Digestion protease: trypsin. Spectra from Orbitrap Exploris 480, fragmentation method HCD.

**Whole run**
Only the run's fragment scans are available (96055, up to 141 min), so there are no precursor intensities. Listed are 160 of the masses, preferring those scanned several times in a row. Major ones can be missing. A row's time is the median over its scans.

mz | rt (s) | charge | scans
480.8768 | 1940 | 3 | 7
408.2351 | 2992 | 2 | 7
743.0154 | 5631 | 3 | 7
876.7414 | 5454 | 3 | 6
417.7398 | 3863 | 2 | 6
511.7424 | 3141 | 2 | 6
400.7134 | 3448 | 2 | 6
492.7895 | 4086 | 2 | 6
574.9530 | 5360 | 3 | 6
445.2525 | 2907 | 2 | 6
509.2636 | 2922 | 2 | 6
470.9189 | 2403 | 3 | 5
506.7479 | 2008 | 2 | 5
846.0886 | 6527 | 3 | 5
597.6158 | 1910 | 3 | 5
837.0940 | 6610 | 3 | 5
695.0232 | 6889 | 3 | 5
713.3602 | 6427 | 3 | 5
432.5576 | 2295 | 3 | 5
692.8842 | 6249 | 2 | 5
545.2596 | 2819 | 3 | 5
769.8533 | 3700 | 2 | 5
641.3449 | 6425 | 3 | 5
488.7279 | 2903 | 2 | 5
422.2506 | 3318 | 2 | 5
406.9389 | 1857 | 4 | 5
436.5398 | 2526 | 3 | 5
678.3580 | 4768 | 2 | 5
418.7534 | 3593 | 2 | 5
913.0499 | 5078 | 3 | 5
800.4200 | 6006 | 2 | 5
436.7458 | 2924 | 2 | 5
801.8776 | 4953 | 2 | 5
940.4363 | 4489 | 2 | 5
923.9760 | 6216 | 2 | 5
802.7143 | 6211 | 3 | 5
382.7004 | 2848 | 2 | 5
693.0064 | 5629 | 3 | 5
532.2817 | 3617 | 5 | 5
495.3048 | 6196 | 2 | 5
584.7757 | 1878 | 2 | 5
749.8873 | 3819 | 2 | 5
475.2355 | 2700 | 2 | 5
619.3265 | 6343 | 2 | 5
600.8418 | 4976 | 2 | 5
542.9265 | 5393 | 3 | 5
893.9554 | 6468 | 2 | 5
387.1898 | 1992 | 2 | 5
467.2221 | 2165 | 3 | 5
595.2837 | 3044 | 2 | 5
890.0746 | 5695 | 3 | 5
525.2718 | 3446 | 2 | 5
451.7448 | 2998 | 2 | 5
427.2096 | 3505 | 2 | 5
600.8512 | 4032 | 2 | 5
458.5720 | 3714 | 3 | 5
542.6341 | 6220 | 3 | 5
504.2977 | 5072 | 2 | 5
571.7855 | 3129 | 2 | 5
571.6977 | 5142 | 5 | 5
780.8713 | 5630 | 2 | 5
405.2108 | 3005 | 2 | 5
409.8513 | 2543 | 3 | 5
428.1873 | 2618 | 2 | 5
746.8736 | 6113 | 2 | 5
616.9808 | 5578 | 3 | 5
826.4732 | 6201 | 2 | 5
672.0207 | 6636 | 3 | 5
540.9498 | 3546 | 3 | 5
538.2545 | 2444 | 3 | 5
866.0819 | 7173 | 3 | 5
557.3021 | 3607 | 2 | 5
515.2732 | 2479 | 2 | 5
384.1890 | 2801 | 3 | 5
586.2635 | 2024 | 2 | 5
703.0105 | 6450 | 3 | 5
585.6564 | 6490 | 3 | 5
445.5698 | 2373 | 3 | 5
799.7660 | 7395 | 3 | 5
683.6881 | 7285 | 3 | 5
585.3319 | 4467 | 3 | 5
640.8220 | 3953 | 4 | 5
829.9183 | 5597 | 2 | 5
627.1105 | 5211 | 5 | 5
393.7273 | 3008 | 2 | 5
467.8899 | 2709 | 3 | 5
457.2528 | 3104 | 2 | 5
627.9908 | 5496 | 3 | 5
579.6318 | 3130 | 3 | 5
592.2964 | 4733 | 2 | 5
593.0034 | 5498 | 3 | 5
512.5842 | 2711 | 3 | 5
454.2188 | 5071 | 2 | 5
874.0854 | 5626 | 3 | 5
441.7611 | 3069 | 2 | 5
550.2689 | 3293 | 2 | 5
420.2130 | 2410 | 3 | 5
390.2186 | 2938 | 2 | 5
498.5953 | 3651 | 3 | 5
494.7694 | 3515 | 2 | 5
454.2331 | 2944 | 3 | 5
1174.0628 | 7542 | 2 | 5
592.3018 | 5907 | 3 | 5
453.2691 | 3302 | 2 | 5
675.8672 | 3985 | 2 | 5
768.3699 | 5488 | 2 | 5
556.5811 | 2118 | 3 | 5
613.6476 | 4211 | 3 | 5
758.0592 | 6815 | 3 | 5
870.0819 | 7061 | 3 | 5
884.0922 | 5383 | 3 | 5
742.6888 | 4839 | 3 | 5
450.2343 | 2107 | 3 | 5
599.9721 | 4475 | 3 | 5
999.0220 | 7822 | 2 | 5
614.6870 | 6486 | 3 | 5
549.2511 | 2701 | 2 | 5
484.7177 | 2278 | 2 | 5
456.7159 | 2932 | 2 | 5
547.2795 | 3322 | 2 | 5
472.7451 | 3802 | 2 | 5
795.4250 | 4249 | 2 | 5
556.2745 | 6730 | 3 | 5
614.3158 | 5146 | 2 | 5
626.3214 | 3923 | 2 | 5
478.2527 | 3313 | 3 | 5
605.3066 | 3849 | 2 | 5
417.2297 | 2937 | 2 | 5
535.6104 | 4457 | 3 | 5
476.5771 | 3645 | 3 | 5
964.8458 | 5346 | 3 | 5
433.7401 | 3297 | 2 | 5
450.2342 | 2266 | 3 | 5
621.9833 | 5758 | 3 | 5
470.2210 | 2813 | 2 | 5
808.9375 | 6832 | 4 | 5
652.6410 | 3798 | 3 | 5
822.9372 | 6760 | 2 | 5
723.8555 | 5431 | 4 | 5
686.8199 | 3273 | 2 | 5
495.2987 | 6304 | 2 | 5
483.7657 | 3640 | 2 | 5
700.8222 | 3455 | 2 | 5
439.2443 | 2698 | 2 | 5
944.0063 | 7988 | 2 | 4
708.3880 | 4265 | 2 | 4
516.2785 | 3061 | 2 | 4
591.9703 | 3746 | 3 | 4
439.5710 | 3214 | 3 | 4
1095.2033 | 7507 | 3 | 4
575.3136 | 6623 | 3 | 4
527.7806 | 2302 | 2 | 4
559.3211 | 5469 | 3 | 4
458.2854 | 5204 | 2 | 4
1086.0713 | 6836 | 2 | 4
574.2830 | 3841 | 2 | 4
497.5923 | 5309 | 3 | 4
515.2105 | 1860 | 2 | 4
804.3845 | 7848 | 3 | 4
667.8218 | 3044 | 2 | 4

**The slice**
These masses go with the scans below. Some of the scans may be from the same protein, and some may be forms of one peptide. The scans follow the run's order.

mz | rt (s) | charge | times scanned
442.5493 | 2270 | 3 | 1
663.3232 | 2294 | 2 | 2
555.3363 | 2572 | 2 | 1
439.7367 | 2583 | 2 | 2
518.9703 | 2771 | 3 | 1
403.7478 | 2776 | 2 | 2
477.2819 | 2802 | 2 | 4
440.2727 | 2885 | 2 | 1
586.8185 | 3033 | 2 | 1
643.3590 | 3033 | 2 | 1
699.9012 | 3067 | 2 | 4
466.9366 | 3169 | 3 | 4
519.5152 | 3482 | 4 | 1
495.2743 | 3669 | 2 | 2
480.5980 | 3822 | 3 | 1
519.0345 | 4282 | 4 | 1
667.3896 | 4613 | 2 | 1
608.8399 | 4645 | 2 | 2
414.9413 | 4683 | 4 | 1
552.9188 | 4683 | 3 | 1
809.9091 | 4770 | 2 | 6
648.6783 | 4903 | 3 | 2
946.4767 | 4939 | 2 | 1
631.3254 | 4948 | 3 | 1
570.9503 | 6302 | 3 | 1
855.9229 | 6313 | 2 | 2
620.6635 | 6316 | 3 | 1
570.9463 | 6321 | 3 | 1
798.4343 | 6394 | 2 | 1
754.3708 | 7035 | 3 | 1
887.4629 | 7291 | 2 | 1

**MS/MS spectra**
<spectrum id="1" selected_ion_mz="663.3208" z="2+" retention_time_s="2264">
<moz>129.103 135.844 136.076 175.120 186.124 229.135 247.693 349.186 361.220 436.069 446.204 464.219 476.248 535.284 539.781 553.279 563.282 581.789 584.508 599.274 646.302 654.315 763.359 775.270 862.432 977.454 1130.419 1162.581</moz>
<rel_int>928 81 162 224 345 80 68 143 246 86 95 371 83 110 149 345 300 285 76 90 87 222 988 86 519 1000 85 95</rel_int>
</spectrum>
ID: YGKDVTGEDVSR
How sure: 99%
Peaks accounted for:
ion	m/z
immonium Y	136.076
y1	175.120
int GK	186.124
b3	349.186
y3	361.220
b4-H2O	446.204
b4	464.219
y4	476.248
a5	535.284
y10 2+	553.279
b5	563.282
y11 2+	581.789
p-H2O 2+	654.315
y7	763.359
y8	862.432
y9	977.454
y11	1162.581

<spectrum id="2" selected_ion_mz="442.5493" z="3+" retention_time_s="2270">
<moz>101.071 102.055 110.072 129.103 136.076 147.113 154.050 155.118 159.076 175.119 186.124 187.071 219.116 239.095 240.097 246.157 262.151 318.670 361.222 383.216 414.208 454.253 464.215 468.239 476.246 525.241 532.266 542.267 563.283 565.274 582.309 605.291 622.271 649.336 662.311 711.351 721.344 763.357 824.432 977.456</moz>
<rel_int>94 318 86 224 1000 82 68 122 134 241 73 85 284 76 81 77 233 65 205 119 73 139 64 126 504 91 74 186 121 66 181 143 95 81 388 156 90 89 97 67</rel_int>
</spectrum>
Same neutral mass as scan 1, at another charge and at about the same time. Shared peaks include that scan's b4, b5, y1, y3, y4, y7 and y9.
ID: YGKDVTGEDVSR
How sure: 99%
Peaks accounted for:
ion	m/z
immonium E	102.055
immonium Y	136.076
int TG	159.076
y1	175.119
int GK	186.124
int GE	187.071
y2	262.151
y3	361.222
b4	464.215
y4	476.246
b5	563.283
y5	605.291
y6	662.311
b7	721.344
y7	763.357
y9	977.456
Further peaks fit a co-eluting peptide: M[Oxidation]VEQLEQAHAR (3+, m/z 443.22): y2 246.157, y3 383.216, y4 454.253, y5 582.309, y6 711.351

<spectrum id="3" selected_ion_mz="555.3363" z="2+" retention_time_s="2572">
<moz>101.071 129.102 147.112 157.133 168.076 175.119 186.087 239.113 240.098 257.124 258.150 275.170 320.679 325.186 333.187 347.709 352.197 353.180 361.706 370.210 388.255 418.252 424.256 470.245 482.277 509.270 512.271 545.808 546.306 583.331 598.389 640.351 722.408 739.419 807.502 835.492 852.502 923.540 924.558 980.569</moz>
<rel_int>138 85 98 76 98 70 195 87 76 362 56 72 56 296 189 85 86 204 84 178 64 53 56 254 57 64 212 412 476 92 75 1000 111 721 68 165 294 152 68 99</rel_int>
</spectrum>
ID: RFAHPLLQK
How sure: 90%
Peaks accounted for:
ion	m/z
immonium Q	101.071
y1-H2O	129.102
y1	147.112
y2	275.170
b6 2+	361.706
y3	388.255
b7 2+	418.252
b8 2+	482.277
b4	512.271
y5	598.389
b6	722.408
a7	807.502
b7	835.492
Further peaks fit a co-eluting peptide: QGAIVGLHGTR (2+, m/z 554.81): y1 175.119, b2 186.087, b3 257.124, y3 333.187, b4 370.210, y4 470.245, y5 583.331, y6 640.351, y7 739.419, y8 852.502, y9 923.540

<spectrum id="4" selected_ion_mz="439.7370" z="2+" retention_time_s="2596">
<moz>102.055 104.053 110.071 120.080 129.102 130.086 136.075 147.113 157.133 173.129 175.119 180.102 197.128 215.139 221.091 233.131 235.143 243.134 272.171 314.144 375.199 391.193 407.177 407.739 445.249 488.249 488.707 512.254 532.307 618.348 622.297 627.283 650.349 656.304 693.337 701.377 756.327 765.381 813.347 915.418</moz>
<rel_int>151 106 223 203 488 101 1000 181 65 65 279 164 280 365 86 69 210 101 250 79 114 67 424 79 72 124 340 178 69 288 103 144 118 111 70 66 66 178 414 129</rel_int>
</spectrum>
ID: IM[Oxidation]ASEIAK
How sure: 75%
Other possibilities: something else (confidence 25%)
Peaks accounted for:
ion	m/z
immonium E	102.055
immonium M	104.053
y1-H2O	129.102
y1-NH3	130.086
y1	147.113
b2-CH4SO	197.128
a2	233.131
p-CH4SO 2+	407.739
y6	618.348
y7	765.381
Further peaks fit a co-eluting peptide: ELVYGEDHAER (3+, m/z 439.87): y1 175.119, b2 243.134, y3 375.199, y4 512.254, y5 627.283, y6 756.327, y7 813.347

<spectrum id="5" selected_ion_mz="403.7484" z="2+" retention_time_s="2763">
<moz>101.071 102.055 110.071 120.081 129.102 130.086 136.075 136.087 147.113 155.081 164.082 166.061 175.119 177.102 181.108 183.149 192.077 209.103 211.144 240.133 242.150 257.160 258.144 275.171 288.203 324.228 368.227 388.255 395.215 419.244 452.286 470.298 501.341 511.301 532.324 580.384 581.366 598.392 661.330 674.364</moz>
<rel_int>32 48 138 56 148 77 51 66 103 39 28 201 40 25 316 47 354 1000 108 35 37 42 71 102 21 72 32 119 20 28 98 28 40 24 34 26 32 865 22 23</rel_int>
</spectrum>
Compared with scan 3, the neutral mass is about 303.18 Da lighter. Recurring here: that scan's y1, y2, y3 and y5. Shifted by that mass: that scan's b6 to 419.244 (b4 here), b7 to 532.324 (b5 here).
ID: AHPLLQK
How sure: 99%
Peaks accounted for:
ion	m/z
immonium Q	101.071
immonium H	110.071
y1-H2O	129.102
y1-NH3	130.086
y1	147.113
a2	181.108
int PL-CO	183.149
b2	209.103
int PL	211.144
int LQ	242.150
y2-H2O	257.160
y2-NH3	258.144
y2	275.171
int PLL	324.228
y6 2+	368.227
y3	388.255
b4	419.244
int PLLQ	452.286
y4	501.341
b5	532.324
y5-NH3	581.366
y5	598.392

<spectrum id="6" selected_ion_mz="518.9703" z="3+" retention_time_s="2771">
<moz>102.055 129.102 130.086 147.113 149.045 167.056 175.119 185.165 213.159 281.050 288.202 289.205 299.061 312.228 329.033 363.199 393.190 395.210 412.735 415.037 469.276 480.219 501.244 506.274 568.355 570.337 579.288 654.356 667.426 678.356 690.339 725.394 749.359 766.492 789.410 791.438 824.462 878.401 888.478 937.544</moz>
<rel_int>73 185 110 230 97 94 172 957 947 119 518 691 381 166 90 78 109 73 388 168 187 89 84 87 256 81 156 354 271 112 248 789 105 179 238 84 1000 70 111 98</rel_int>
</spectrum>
ID: RILQGVVVGDKNEK
How sure: 90%
Peaks accounted for:
ion	m/z
immonium E	102.055
y1-H2O	129.102
y1-NH3	130.086
y1	147.113
y7 2+	395.210
b5	568.355
b6	667.426
y6	690.339
b7	766.492
y7	789.410
y8	888.478
Further peaks fit a co-eluting peptide: VLVAGHDVVK (2+, m/z 518.81): b2 213.159, b3 312.228, y6 654.356, y7 725.394, b8 791.438, y8 824.462, y9 937.544

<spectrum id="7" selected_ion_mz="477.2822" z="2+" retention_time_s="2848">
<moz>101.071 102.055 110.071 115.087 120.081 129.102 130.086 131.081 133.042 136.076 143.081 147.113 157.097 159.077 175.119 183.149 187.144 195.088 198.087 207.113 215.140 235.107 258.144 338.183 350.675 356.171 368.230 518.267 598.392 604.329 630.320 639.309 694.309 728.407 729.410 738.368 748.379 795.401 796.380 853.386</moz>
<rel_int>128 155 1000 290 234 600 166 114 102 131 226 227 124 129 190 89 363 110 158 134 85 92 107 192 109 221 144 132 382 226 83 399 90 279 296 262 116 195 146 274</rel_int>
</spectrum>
Compared with scan 5, the neutral mass is about 147.07 Da heavier. Recurring here: that scan's y1, y5 and y6 2+. Shifted by that mass: that scan's b2 to 356.171 (b3 here).
ID: FAHPLLQK
How sure: 90%
Peaks accounted for:
ion	m/z
immonium Q	101.071
immonium H	110.071
immonium F	120.081
y1-H2O	129.102
y1-NH3	130.086
y1	147.113
y2-NH3	258.144
b3	356.171
y6 2+	368.230
y5	598.392

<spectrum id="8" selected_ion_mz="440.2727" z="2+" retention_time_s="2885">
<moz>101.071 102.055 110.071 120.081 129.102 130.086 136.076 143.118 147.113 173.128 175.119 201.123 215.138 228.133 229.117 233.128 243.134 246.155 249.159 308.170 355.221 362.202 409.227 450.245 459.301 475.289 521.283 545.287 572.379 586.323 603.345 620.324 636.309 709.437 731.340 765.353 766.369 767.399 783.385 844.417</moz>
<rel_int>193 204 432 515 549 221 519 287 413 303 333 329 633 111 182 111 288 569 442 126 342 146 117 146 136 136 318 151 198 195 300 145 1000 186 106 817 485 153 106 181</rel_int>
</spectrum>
ID: GIHNVLVK
How sure: 75%
Other possibilities: something else (confidence 25%)
Peaks accounted for:
ion	m/z
immonium H	110.071
y1-H2O	129.102
y1-NH3	130.086
a2	143.118
y1	147.113
b3	308.170
y6 2+	355.221
b5	521.283
y5	572.379
y6	709.437

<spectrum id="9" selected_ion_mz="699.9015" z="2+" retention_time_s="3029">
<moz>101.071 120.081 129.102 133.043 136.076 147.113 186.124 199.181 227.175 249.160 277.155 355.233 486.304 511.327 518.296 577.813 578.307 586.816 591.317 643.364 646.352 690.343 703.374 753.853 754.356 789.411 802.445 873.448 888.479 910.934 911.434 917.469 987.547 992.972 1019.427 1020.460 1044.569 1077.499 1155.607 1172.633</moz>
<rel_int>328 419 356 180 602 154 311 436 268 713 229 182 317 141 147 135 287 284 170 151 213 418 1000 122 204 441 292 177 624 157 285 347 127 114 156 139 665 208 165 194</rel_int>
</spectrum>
Compared with scan 6, this peptide measures about 156.10 Da lighter. The peaks in common include scan 6's y1, y6, y7 and y8. Moved by the same mass: scan 6's b6 to 511.327 (b5 here).
ID: ILQGVVVGDKNEK
How sure: 99%
Peaks accounted for:
ion	m/z
immonium Q	101.071
y1-H2O	129.102
y1	147.113
a2	199.181
b2	227.175
b3	355.233
b5	511.327
y4	518.296
y11-H2O 2+	577.813
y11-NH3 2+	578.307
y11 2+	586.816
y12 2+	643.364
y6	690.343
y7	789.411
y8	888.479
y9	987.547
y10	1044.569
y11-NH3	1155.607
y11	1172.633
Further peaks fit a co-eluting peptide: LYGKEPANFC[Carbamidomethyl]DVGGGAGKEK (3+, m/z 699.68): b2 277.155, b5 591.317, y7 646.352, y8 703.374, y9 802.445, b8 873.448, y10 917.469, y11 1077.499

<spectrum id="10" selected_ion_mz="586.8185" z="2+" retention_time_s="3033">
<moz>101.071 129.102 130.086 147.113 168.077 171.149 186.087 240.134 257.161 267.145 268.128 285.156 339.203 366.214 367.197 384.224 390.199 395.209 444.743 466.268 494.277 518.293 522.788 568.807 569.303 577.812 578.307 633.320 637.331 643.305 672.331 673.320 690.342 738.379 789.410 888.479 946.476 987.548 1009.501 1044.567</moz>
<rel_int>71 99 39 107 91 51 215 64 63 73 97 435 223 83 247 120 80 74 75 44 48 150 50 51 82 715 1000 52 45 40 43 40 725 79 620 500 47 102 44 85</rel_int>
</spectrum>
Relative to scan 9, this peptide measures about 226.17 Da lighter. Shared peaks include scan 9's y1, y4, y6, y7, y8, y9 and y10. Shifted by that mass: scan 9's b5 to 285.156 (b3 here).
ID: QGVVVGDKNEK
How sure: 99%
Peaks accounted for:
ion	m/z
a1	101.071
y1-H2O	129.102
y1-NH3	130.086
y1	147.113
b2-H2O	168.077
b2	186.087
a3	257.161
b3-H2O	267.145
b3-NH3	268.128
b3	285.156
b4-H2O	366.214
b4-NH3	367.197
b4	384.224
y3	390.199
y7 2+	395.209
y8 2+	444.743
b5-NH3	466.268
y9 2+	494.277
y4	518.293
y10 2+	522.788
p-H2O 2+	577.812
p-NH3 2+	578.307
y5	633.320
b7-H2O	637.331
y6-H2O	672.331
y6-NH3	673.320
y6	690.342
y7	789.410
y8	888.479
y9	987.548
b10-NH3	1009.501
y10	1044.567

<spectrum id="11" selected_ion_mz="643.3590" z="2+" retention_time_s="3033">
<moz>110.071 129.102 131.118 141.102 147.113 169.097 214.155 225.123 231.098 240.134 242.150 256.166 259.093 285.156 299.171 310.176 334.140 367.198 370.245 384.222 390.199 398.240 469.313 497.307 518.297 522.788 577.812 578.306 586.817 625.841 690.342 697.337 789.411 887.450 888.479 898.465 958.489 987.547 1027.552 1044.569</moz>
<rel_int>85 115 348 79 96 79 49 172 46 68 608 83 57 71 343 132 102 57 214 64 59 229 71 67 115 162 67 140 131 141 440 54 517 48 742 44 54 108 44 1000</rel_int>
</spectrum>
Compared with scan 10, this peptide measures about 113.08 Da heavier. Shared peaks include that scan's y3, y4, y6, y7, y8, y9, y10 and y10 2+. Moved by the same mass: scan 10's b2 to 299.171 (b3 here), b3 to 398.240 (b4 here), b4 to 497.307 (b5 here).
ID: LQGVVVGDKNEK
How sure: 99%
Peaks accounted for:
ion	m/z
y1-H2O	129.102
y1	147.113
a2	214.155
b2-NH3	225.123
b2	242.150
int GVV	256.166
int QGV	285.156
b3	299.171
a4	370.245
int QGVV	384.222
y3	390.199
b4	398.240
a5	469.313
b5	497.307
y4	518.297
y10 2+	522.788
y11-H2O 2+	577.812
y11-NH3 2+	578.306
y11 2+	586.817
y6	690.342
y7	789.411
y8	888.479
y9	987.547
y10	1044.569

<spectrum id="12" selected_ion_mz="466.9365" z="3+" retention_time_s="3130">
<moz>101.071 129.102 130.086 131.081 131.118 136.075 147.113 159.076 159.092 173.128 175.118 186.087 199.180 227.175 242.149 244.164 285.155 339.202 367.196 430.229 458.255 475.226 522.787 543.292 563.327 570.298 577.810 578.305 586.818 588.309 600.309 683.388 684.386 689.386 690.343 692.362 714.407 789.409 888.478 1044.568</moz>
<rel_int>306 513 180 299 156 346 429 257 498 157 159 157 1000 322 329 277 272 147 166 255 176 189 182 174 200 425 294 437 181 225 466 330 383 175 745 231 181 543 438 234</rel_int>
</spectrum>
Same neutral mass as scan 9, in a different charge state, but 2 min later. Recurring here: scan 9's b2, y1, y6, y7, y8, y10 and y11 2+.
ID: ILQGVVVGDKNEK
How sure: 99%
Peaks accounted for:
ion	m/z
immonium Q	101.071
y1-H2O	129.102
y1-NH3	130.086
y1	147.113
int QG	186.087
a2	199.180
b2	227.175
int LQ	242.149
int QGV	285.155
y10 2+	522.787
y11-H2O 2+	577.810
y11-NH3 2+	578.305
y11 2+	586.818
y6	690.343
y7	789.409
y8	888.478
y10	1044.568

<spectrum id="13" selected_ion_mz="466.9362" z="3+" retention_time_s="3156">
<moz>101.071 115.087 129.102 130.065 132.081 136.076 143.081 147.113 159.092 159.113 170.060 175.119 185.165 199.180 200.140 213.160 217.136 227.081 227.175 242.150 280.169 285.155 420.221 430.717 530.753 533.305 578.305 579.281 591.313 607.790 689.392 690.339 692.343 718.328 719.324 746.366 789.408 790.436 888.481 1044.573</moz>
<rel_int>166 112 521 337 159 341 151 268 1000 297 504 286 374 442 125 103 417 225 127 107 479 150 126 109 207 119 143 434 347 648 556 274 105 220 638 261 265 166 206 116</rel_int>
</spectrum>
The same precursor as scan 12 and at about the same time. The peaks in common include that scan's b2, y1, y6, y7, y8 and y10.
ID: ILQGVVVGDKNEK
How sure: 99%
Peaks accounted for:
ion	m/z
immonium Q	101.071
y1-H2O	129.102
y1	147.113
a2	199.180
b2	227.175
y11-NH3 2+	578.305
y6	690.339
y7	789.408
y8	888.481
y10	1044.573

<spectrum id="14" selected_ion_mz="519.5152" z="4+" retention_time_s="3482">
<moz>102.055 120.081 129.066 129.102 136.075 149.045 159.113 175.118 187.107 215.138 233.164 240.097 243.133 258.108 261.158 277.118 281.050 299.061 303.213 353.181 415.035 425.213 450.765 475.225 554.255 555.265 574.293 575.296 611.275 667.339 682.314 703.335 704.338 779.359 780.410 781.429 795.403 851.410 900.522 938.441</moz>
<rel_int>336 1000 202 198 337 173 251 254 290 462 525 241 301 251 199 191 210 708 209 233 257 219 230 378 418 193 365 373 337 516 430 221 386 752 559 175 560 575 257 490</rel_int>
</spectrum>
ID: IGDTVSIEEC[Carbamidomethyl]APISK[Carbamidomethyl]DKR
How sure: 35%
Other possibilities: something else (confidence 65%)
Peaks accounted for:
ion	m/z
immonium E	102.055
y1	175.118
y2	303.213
y7 2+	450.765
y13 2+	795.403
y7	900.522

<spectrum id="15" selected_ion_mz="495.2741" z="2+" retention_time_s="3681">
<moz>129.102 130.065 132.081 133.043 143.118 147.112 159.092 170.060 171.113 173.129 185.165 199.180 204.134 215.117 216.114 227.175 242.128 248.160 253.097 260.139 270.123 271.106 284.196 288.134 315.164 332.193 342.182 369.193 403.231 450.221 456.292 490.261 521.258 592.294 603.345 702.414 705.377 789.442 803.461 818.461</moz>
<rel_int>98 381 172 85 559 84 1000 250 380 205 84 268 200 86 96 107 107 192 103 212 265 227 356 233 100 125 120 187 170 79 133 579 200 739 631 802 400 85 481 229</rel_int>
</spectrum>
ID: WTVISAQGK
How sure: 99%
Peaks accounted for:
ion	m/z
y1-H2O	129.102
y1	147.112
immonium W	159.092
y2	204.134
a2	260.139
b2-H2O	270.123
b2	288.134
y3-NH3	315.164
y3	332.193
b3-H2O	369.193
y4	403.231
y5	490.261
y6	603.345
y7	702.414
y8	803.461
Further peaks fit a co-eluting peptide: GILIAASDTK (2+, m/z 494.79): b2 171.113, y2 248.160, b3 284.196, y4 450.221, y5 521.258, y6 592.294, y7 705.377, y8 818.461

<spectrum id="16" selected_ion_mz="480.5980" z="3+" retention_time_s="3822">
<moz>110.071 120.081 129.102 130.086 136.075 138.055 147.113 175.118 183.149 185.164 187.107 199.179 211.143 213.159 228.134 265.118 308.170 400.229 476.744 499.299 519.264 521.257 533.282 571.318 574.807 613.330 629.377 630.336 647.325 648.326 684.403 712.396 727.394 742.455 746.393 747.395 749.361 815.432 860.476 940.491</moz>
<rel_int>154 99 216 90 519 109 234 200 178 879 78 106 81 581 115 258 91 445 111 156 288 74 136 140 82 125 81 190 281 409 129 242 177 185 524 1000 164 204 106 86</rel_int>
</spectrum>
ID: unidentified

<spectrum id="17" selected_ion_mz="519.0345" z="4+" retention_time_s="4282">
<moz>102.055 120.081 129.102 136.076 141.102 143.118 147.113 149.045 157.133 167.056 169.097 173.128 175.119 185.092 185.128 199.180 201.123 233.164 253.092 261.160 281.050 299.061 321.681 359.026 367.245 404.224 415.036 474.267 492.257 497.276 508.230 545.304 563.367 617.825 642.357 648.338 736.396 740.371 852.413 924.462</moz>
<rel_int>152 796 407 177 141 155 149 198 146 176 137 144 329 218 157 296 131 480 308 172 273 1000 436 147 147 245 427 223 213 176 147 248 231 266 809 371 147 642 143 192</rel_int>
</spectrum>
ID: KVFTFGKPAEEPVPAAVER with an M+1 precursor
How sure: 90%
Peaks accounted for:
ion	m/z
immonium E	102.055
immonium F	120.081
y1	175.119
y6 2+	321.681
y4	474.267
y5	545.304
b11 2+	617.825
y6	642.357

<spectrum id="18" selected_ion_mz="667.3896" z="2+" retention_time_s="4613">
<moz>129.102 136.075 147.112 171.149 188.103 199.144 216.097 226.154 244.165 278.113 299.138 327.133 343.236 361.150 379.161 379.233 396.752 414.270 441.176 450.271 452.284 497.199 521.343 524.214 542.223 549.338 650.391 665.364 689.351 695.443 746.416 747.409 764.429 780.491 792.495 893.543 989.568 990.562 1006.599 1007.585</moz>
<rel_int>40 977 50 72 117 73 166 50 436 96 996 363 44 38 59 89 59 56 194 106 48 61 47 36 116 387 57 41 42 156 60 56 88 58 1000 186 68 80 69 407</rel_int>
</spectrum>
ID: VVEPEPVVLQPK
How sure: 90%
Peaks accounted for:
ion	m/z
y1-H2O	129.102
y1	147.112
a2	171.149
b2	199.144
y2-H2O	226.154
y2	244.165
y7	780.491
y9-NH3	989.568
y9	1006.599
Further peaks fit a co-eluting peptide: YYNTPPAIAVPK (2+, m/z 667.36): b2 327.133, y3 343.236, y4 414.270, b3 441.176, b4 542.223, y7 695.443, y8 792.495, y9 893.543, y10 1007.585

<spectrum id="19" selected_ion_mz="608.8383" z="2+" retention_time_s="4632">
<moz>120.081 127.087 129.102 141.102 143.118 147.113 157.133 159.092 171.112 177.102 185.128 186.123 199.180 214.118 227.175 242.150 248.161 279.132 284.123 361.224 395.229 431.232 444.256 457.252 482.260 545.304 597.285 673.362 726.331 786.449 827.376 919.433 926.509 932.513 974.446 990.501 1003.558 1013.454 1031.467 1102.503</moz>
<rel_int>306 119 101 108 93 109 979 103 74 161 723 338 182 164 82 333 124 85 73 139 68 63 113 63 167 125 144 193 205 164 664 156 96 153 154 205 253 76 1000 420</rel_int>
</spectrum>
ID: LLGM[Oxidation]IQTPATR
How sure: 90%
Peaks accounted for:
ion	m/z
a2	199.180
b2	227.175
b4	431.232
y4	444.256
y5	545.304
y6	673.362
y7	786.449
y9-CH4SO	926.509
y9	990.501
Further peaks fit a co-eluting peptide: LAGFTEDSFTK (2+, m/z 608.30): y1 147.113, b2 185.128, b3 242.150, y2 248.161, y3 395.229, y4 482.260, y5 597.285, y6 726.331, y7 827.376, y8 974.446, y9 1031.467, y10 1102.503

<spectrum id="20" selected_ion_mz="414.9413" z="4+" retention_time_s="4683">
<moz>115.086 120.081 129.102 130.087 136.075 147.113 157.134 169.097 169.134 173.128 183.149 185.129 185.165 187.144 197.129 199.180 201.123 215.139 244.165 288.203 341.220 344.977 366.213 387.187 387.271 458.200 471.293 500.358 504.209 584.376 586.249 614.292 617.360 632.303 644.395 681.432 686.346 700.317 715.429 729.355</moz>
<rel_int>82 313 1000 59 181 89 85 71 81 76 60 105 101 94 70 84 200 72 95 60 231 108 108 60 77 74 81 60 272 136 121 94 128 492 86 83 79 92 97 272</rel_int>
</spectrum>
ID: IGDTVSIEEC[Carbamidomethyl]APISK with a calcium ion in place of two protons (+37.947 Da); the site is not settled
How sure: 30%
Other possibilities: something else (confidence 70%)
Peaks accounted for:
ion	m/z
y1-H2O	129.102
y1-NH3	130.087
y1	147.113
b4	387.187
y10 2+	586.249

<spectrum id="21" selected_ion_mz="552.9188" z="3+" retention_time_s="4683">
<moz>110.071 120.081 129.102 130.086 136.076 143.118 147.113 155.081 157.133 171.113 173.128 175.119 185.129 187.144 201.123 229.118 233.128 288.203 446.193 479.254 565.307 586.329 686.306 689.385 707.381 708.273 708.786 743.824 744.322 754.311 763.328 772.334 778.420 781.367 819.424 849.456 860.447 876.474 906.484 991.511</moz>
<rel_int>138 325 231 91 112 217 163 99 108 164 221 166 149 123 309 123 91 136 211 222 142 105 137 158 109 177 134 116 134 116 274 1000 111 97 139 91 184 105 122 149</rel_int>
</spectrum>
ID: IGDTVSIEEC[Carbamidomethyl]APISK and a calcium ion in place of two protons (+37.947 Da), position not fixed by the fragments
How sure: 40%
Other possibilities: something else (confidence 60%)
Peaks accounted for:
ion	m/z
y1-H2O	129.102
y1-NH3	130.086
a2	143.118
y1	147.113
b2	171.113
y12 2+	686.306
y13 2+	743.824
y13 2+ 13C	744.322
y14-H2O 2+	763.328
y14 2+	772.334

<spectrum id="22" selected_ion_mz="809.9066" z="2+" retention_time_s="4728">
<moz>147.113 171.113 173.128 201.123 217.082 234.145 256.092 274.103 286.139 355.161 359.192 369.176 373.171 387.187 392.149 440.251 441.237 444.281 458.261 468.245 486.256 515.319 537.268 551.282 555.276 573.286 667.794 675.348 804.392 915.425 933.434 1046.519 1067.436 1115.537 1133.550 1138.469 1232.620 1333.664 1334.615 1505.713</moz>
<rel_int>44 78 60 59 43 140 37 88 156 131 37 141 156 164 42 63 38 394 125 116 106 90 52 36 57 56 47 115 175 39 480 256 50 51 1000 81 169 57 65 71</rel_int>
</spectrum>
ID: IGDTVSIEEC[Carbamidomethyl]APISK
How sure: 99%
Peaks accounted for:
ion	m/z
y1	147.113
b2	171.113
int TV-CO	173.128
int TV	201.123
int DT	217.082
y2	234.145
int GDT-H2O	256.092
int GDT	274.103
b3	286.139
a4	359.192
b4-H2O	369.176
int GDTV	373.171
b4	387.187
y4	444.281
a5	458.261
b5-H2O	468.245
b5	486.256
y5	515.319
b6-H2O	555.276
b6	573.286
y6	675.348
y7	804.392
y8-H2O	915.425
y8	933.434
y9	1046.519
y10-H2O	1115.537
y10	1133.550
y11	1232.620
y12	1333.664
y14	1505.713

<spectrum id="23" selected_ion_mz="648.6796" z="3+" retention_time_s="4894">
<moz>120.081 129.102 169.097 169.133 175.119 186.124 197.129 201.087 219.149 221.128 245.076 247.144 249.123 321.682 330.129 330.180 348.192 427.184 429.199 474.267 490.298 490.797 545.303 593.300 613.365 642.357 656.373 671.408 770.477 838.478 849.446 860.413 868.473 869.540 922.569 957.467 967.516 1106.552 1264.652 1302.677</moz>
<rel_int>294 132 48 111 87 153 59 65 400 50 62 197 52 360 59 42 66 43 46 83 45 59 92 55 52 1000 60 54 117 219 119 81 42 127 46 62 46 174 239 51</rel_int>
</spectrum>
ID: VFTFGKPAEEPVPAAVER
How sure: 99%
Peaks accounted for:
ion	m/z
immonium F	120.081
int PA	169.097
int PV-CO	169.133
y1	175.119
int GK	186.124
int PV	197.129
int AE	201.087
a2	219.149
int FT-CO	221.128
b2	247.144
int FT	249.123
y6 2+	321.682
int AEE	330.129
b3-H2O	330.180
b3	348.192
int PAEE	427.184
y4	474.267
y5	545.303
b11-H2O 2+	593.300
y6	642.357
y8	838.478
y16 2+	849.446
y9	967.516
b10	1106.552
y12	1264.652
b12	1302.677

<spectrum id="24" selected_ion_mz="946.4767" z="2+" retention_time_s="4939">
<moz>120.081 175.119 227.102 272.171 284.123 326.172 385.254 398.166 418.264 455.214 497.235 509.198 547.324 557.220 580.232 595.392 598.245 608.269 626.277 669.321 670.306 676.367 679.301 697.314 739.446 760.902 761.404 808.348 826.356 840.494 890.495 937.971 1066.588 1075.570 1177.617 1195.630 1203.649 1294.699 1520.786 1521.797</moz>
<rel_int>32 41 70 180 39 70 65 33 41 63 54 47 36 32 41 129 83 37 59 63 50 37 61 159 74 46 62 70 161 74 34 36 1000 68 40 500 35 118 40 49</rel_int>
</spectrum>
ID: AEGGGPEVEPETGSPILPR
How sure: 99%
Peaks accounted for:
ion	m/z
y1	175.119
int PE	227.102
y2	272.171
int GPE	284.123
int PEV	326.172
y3	385.254
int PEVE	455.214
b7-H2O	580.232
y5	595.392
b7	598.245
a8	669.321
b8-H2O	679.301
b8	697.314
y7	739.446
y14 2+	760.902
y14 2+ 13C	761.404
b9-H2O	808.348
b9	826.356
y8	840.494
y10	1066.588
y11-H2O	1177.617
y11	1195.630
y12	1294.699
y14	1520.786
y14 13C	1521.797

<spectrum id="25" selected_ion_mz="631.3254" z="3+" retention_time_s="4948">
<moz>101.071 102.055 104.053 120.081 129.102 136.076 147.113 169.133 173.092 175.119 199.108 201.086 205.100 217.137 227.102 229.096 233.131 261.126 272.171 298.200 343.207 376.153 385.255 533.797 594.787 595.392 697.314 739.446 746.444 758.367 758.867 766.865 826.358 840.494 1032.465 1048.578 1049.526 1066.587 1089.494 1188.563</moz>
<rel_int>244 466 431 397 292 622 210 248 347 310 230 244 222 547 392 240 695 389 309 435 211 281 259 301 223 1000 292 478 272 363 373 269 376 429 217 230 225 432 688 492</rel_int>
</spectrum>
Same neutral mass as scan 24, at another charge and at about the same time. The peaks in common include that scan's b9, y1, y2, y3, y5, y7, y8 and y10.
ID: AEGGGPEVEPETGSPILPR
How sure: 90%
Peaks accounted for:
ion	m/z
immonium E	102.055
a2	173.092
y1	175.119
b2	201.086
y2	272.171
y5 2+	298.200
y3	385.255
y10 2+	533.797
y5	595.392
b8	697.314
y7	739.446
b9	826.358
y8	840.494
y10-H2O	1048.578
y10	1066.587

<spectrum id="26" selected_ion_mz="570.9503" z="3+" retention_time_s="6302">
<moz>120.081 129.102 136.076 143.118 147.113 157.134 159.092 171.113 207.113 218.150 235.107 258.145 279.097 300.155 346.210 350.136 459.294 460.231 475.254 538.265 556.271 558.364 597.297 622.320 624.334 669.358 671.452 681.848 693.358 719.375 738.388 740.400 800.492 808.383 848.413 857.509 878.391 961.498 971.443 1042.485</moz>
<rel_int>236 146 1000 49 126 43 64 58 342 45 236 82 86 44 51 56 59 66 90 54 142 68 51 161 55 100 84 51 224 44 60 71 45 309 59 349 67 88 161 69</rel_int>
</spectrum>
ID: LGADAAGLAYDAFEQAK
How sure: 99%
Peaks accounted for:
ion	m/z
immonium F	120.081
y1-H2O	129.102
immonium Y	136.076
a2	143.118
y1	147.113
b2	171.113
int AY-CO	207.113
y2	218.150
int AY	235.107
int YD	279.097
y3	346.210
int AYD	350.136
y4	475.254
b7-H2O	538.265
b7	556.271
y5	622.320
b8	669.358
y6	693.358
b9	740.400
y7	808.383
y8	971.443
y9	1042.485

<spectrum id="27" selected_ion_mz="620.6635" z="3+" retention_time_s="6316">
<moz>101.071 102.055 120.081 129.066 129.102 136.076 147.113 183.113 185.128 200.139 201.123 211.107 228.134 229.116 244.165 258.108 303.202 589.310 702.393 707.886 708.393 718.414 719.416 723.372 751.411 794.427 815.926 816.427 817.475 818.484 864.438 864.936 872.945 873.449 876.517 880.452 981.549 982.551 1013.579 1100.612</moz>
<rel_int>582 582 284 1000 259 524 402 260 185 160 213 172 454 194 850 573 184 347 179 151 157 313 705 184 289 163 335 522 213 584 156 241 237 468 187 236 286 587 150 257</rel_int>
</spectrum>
ID: unknown

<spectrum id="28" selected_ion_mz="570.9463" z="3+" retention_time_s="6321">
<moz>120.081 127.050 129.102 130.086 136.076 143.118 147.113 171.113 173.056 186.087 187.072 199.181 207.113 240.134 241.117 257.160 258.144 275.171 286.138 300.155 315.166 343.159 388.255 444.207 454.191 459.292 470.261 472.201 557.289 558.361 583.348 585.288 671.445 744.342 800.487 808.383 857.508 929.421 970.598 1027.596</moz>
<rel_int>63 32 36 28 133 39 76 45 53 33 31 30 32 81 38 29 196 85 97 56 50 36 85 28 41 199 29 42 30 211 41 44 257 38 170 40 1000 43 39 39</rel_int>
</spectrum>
The same precursor as scan 26 and at about the same time. The peaks in common include scan 26's b2, y1 and y7.
ID: LGADAAGLAYDAFEQAK
How sure: 55%
Other possibilities: LGADAAGLAYDAFEAQK (confidence 5%); something else (confidence 40%)
These differ by one swap of neighbours.
Peaks accounted for under the best match:
ion	m/z
immonium F	120.081
y1-H2O	129.102
y1-NH3	130.086
immonium Y	136.076
a2	143.118
y1	147.113
b2	171.113
y7	808.383

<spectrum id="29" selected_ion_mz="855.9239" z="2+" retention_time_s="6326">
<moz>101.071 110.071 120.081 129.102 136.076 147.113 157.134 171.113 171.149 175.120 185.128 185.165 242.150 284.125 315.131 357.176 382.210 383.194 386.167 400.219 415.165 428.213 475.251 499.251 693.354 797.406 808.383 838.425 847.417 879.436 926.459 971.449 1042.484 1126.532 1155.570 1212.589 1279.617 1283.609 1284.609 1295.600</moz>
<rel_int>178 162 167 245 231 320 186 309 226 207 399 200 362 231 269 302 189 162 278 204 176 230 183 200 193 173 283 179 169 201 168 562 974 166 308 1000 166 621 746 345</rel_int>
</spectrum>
Same neutral mass as scan 26, at another charge and at about the same time. The peaks in common include scan 26's b2, y1, y4, y6, y7, y8 and y9.
ID: LGADAAGLAYDAFEQAK
How sure: 99%
Peaks accounted for:
ion	m/z
immonium Q	101.071
immonium F	120.081
y1-H2O	129.102
immonium Y	136.076
y1	147.113
int LA-CO	157.134
b2	171.113
int LA	185.128
b3	242.150
int GADA	315.131
b4	357.176
a5	400.219
b5	428.213
y4	475.251
b6	499.251
y6	693.354
y7	808.383
y8	971.449
y9	1042.484
y10	1155.570
y11	1212.589

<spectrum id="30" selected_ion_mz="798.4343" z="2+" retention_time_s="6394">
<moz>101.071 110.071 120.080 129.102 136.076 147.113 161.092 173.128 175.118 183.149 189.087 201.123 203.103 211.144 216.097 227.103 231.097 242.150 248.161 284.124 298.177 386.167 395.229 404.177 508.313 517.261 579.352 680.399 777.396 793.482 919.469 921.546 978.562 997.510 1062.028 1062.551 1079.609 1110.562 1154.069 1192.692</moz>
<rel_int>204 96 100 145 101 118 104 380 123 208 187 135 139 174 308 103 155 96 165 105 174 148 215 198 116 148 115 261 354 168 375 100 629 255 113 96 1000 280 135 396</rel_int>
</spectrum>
ID: TSSQLTGQITALFTK
How sure: 99%
Peaks accounted for:
ion	m/z
immonium Q	101.071
immonium F	120.080
y1-H2O	129.102
y1	147.113
a2	161.092
b2	189.087
int SQ	216.097
int QL	242.150
y2	248.161
b4-H2O	386.167
y3	395.229
b4	404.177
y4	508.313
b5	517.261
y5	579.352
y6	680.399
y7	793.482
y8	921.546
y9	978.562
y10	1079.609
y11	1192.692

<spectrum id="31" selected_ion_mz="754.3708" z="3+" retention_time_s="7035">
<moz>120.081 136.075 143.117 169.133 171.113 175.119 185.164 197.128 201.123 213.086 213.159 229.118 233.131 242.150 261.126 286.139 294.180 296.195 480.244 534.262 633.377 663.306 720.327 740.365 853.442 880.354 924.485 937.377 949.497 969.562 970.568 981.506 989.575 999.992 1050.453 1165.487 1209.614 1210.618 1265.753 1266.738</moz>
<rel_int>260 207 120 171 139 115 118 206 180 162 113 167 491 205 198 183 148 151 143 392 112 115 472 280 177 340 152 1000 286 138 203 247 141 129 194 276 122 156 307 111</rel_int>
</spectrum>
ID: unknown

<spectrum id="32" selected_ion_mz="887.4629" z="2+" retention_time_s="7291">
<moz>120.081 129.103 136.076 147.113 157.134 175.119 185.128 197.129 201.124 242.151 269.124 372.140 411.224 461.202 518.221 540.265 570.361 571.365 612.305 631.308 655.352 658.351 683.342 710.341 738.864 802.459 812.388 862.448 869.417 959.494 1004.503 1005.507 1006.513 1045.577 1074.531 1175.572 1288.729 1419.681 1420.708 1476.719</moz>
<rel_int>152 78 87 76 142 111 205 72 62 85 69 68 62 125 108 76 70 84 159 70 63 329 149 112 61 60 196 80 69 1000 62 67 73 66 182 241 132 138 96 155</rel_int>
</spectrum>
ID: ALLGPFTDPGFPLGTDR
How sure: 99%
Peaks accounted for:
ion	m/z
immonium F	120.081
a2	157.134
y1	175.119
b2	185.128
int PFTD	461.202
y6	658.351
y13 2+	710.341
y14 2+	738.864
y8	862.448
y9	959.494
y10	1074.531
y11	1175.572
y13	1419.681
y14	1476.719

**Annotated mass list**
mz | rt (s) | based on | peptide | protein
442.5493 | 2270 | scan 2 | YGKDVTGEDVSR | ftsY
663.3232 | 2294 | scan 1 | YGKDVTGEDVSR | ftsY
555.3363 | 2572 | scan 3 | RFAHPLLQK | rpsQ
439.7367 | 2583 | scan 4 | IM[Oxidation]ASEIAK (uncertain) | ftsY, if the peptide is right
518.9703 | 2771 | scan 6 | RILQGVVVGDKNEK | rpsQ
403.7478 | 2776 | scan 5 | AHPLLQK | rpsQ
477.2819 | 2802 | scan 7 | FAHPLLQK | rpsQ
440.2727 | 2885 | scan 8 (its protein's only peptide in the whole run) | GIHNVLVK (uncertain) | Endo-polygalacturonase (A0A174U3E0), if the peptide is right (rests on one peptide)
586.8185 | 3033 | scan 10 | QGVVVGDKNEK | rpsQ
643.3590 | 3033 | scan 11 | LQGVVVGDKNEK | rpsQ
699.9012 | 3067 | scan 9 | ILQGVVVGDKNEK | rpsQ
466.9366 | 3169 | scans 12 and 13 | ILQGVVVGDKNEK | rpsQ
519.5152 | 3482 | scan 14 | IGDTVSIEEC[Carbamidomethyl]APISK[Carbamidomethyl]DKR (only a guess) | rpsQ, if the peptide is right
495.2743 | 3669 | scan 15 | WTVISAQGK | rpsQ
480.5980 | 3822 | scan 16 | unlabelled | -
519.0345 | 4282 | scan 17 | KVFTFGKPAEEPVPAAVER with an M+1 precursor | ftsY
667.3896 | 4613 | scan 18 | VVEPEPVVLQPK | ftsY
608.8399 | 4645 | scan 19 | LLGM[Oxidation]IQTPATR | rplJ
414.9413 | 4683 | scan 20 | IGDTVSIEEC[Carbamidomethyl]APISK with a calcium ion in place of two protons (+37.947 Da); the site is not settled (only a guess) | rpsQ, if the peptide is right
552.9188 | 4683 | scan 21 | IGDTVSIEEC[Carbamidomethyl]APISK and a calcium ion in place of two protons (+37.947 Da), position not fixed by the fragments (only a guess) | rpsQ, if the peptide is right
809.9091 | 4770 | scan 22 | IGDTVSIEEC[Carbamidomethyl]APISK | rpsQ
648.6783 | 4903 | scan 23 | VFTFGKPAEEPVPAAVER | ftsY
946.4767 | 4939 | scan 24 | AEGGGPEVEPETGSPILPR | ftsY
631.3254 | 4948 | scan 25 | AEGGGPEVEPETGSPILPR | ftsY
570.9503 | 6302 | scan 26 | LGADAAGLAYDAFEQAK | ftsY
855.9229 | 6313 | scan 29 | LGADAAGLAYDAFEQAK | ftsY
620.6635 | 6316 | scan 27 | unlabelled | -
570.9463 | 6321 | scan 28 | LGADAAGLAYDAFEQAK (uncertain) | ftsY, if the peptide is right
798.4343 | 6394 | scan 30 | TSSQLTGQITALFTK | ftsY
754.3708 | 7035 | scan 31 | unlabelled | -
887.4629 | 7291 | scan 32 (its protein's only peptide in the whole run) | ALLGPFTDPGFPLGTDR | Transmembrane component of ABC transporter (Q1M8V9) (rests on one peptide)

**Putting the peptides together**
- Scans 1, 2, 17, 18, 23, 24, 25, 26, 29 and 30: 7 peptides of Signal recognition particle receptor FtsY (ftsY, Q1MAL1, Rhizobium johnstonii). These scans cover residues 8-26, 189-207, 215-226, 240-254, 291-302 and 390-406 of its 531 residues. Scans 4 and 28 may belong here too.
- Scans 3, 5, 6, 7, 9, 10, 11, 12, 13, 15 and 22: 9 peptides of Small ribosomal subunit protein uS17 (rpsQ, Q1MID2, Rhizobium johnstonii). These scans cover residues 4-17, 26-34, 53-67 and 71-79 of its 79 residues. Scans 14, 20 and 21 may belong here too.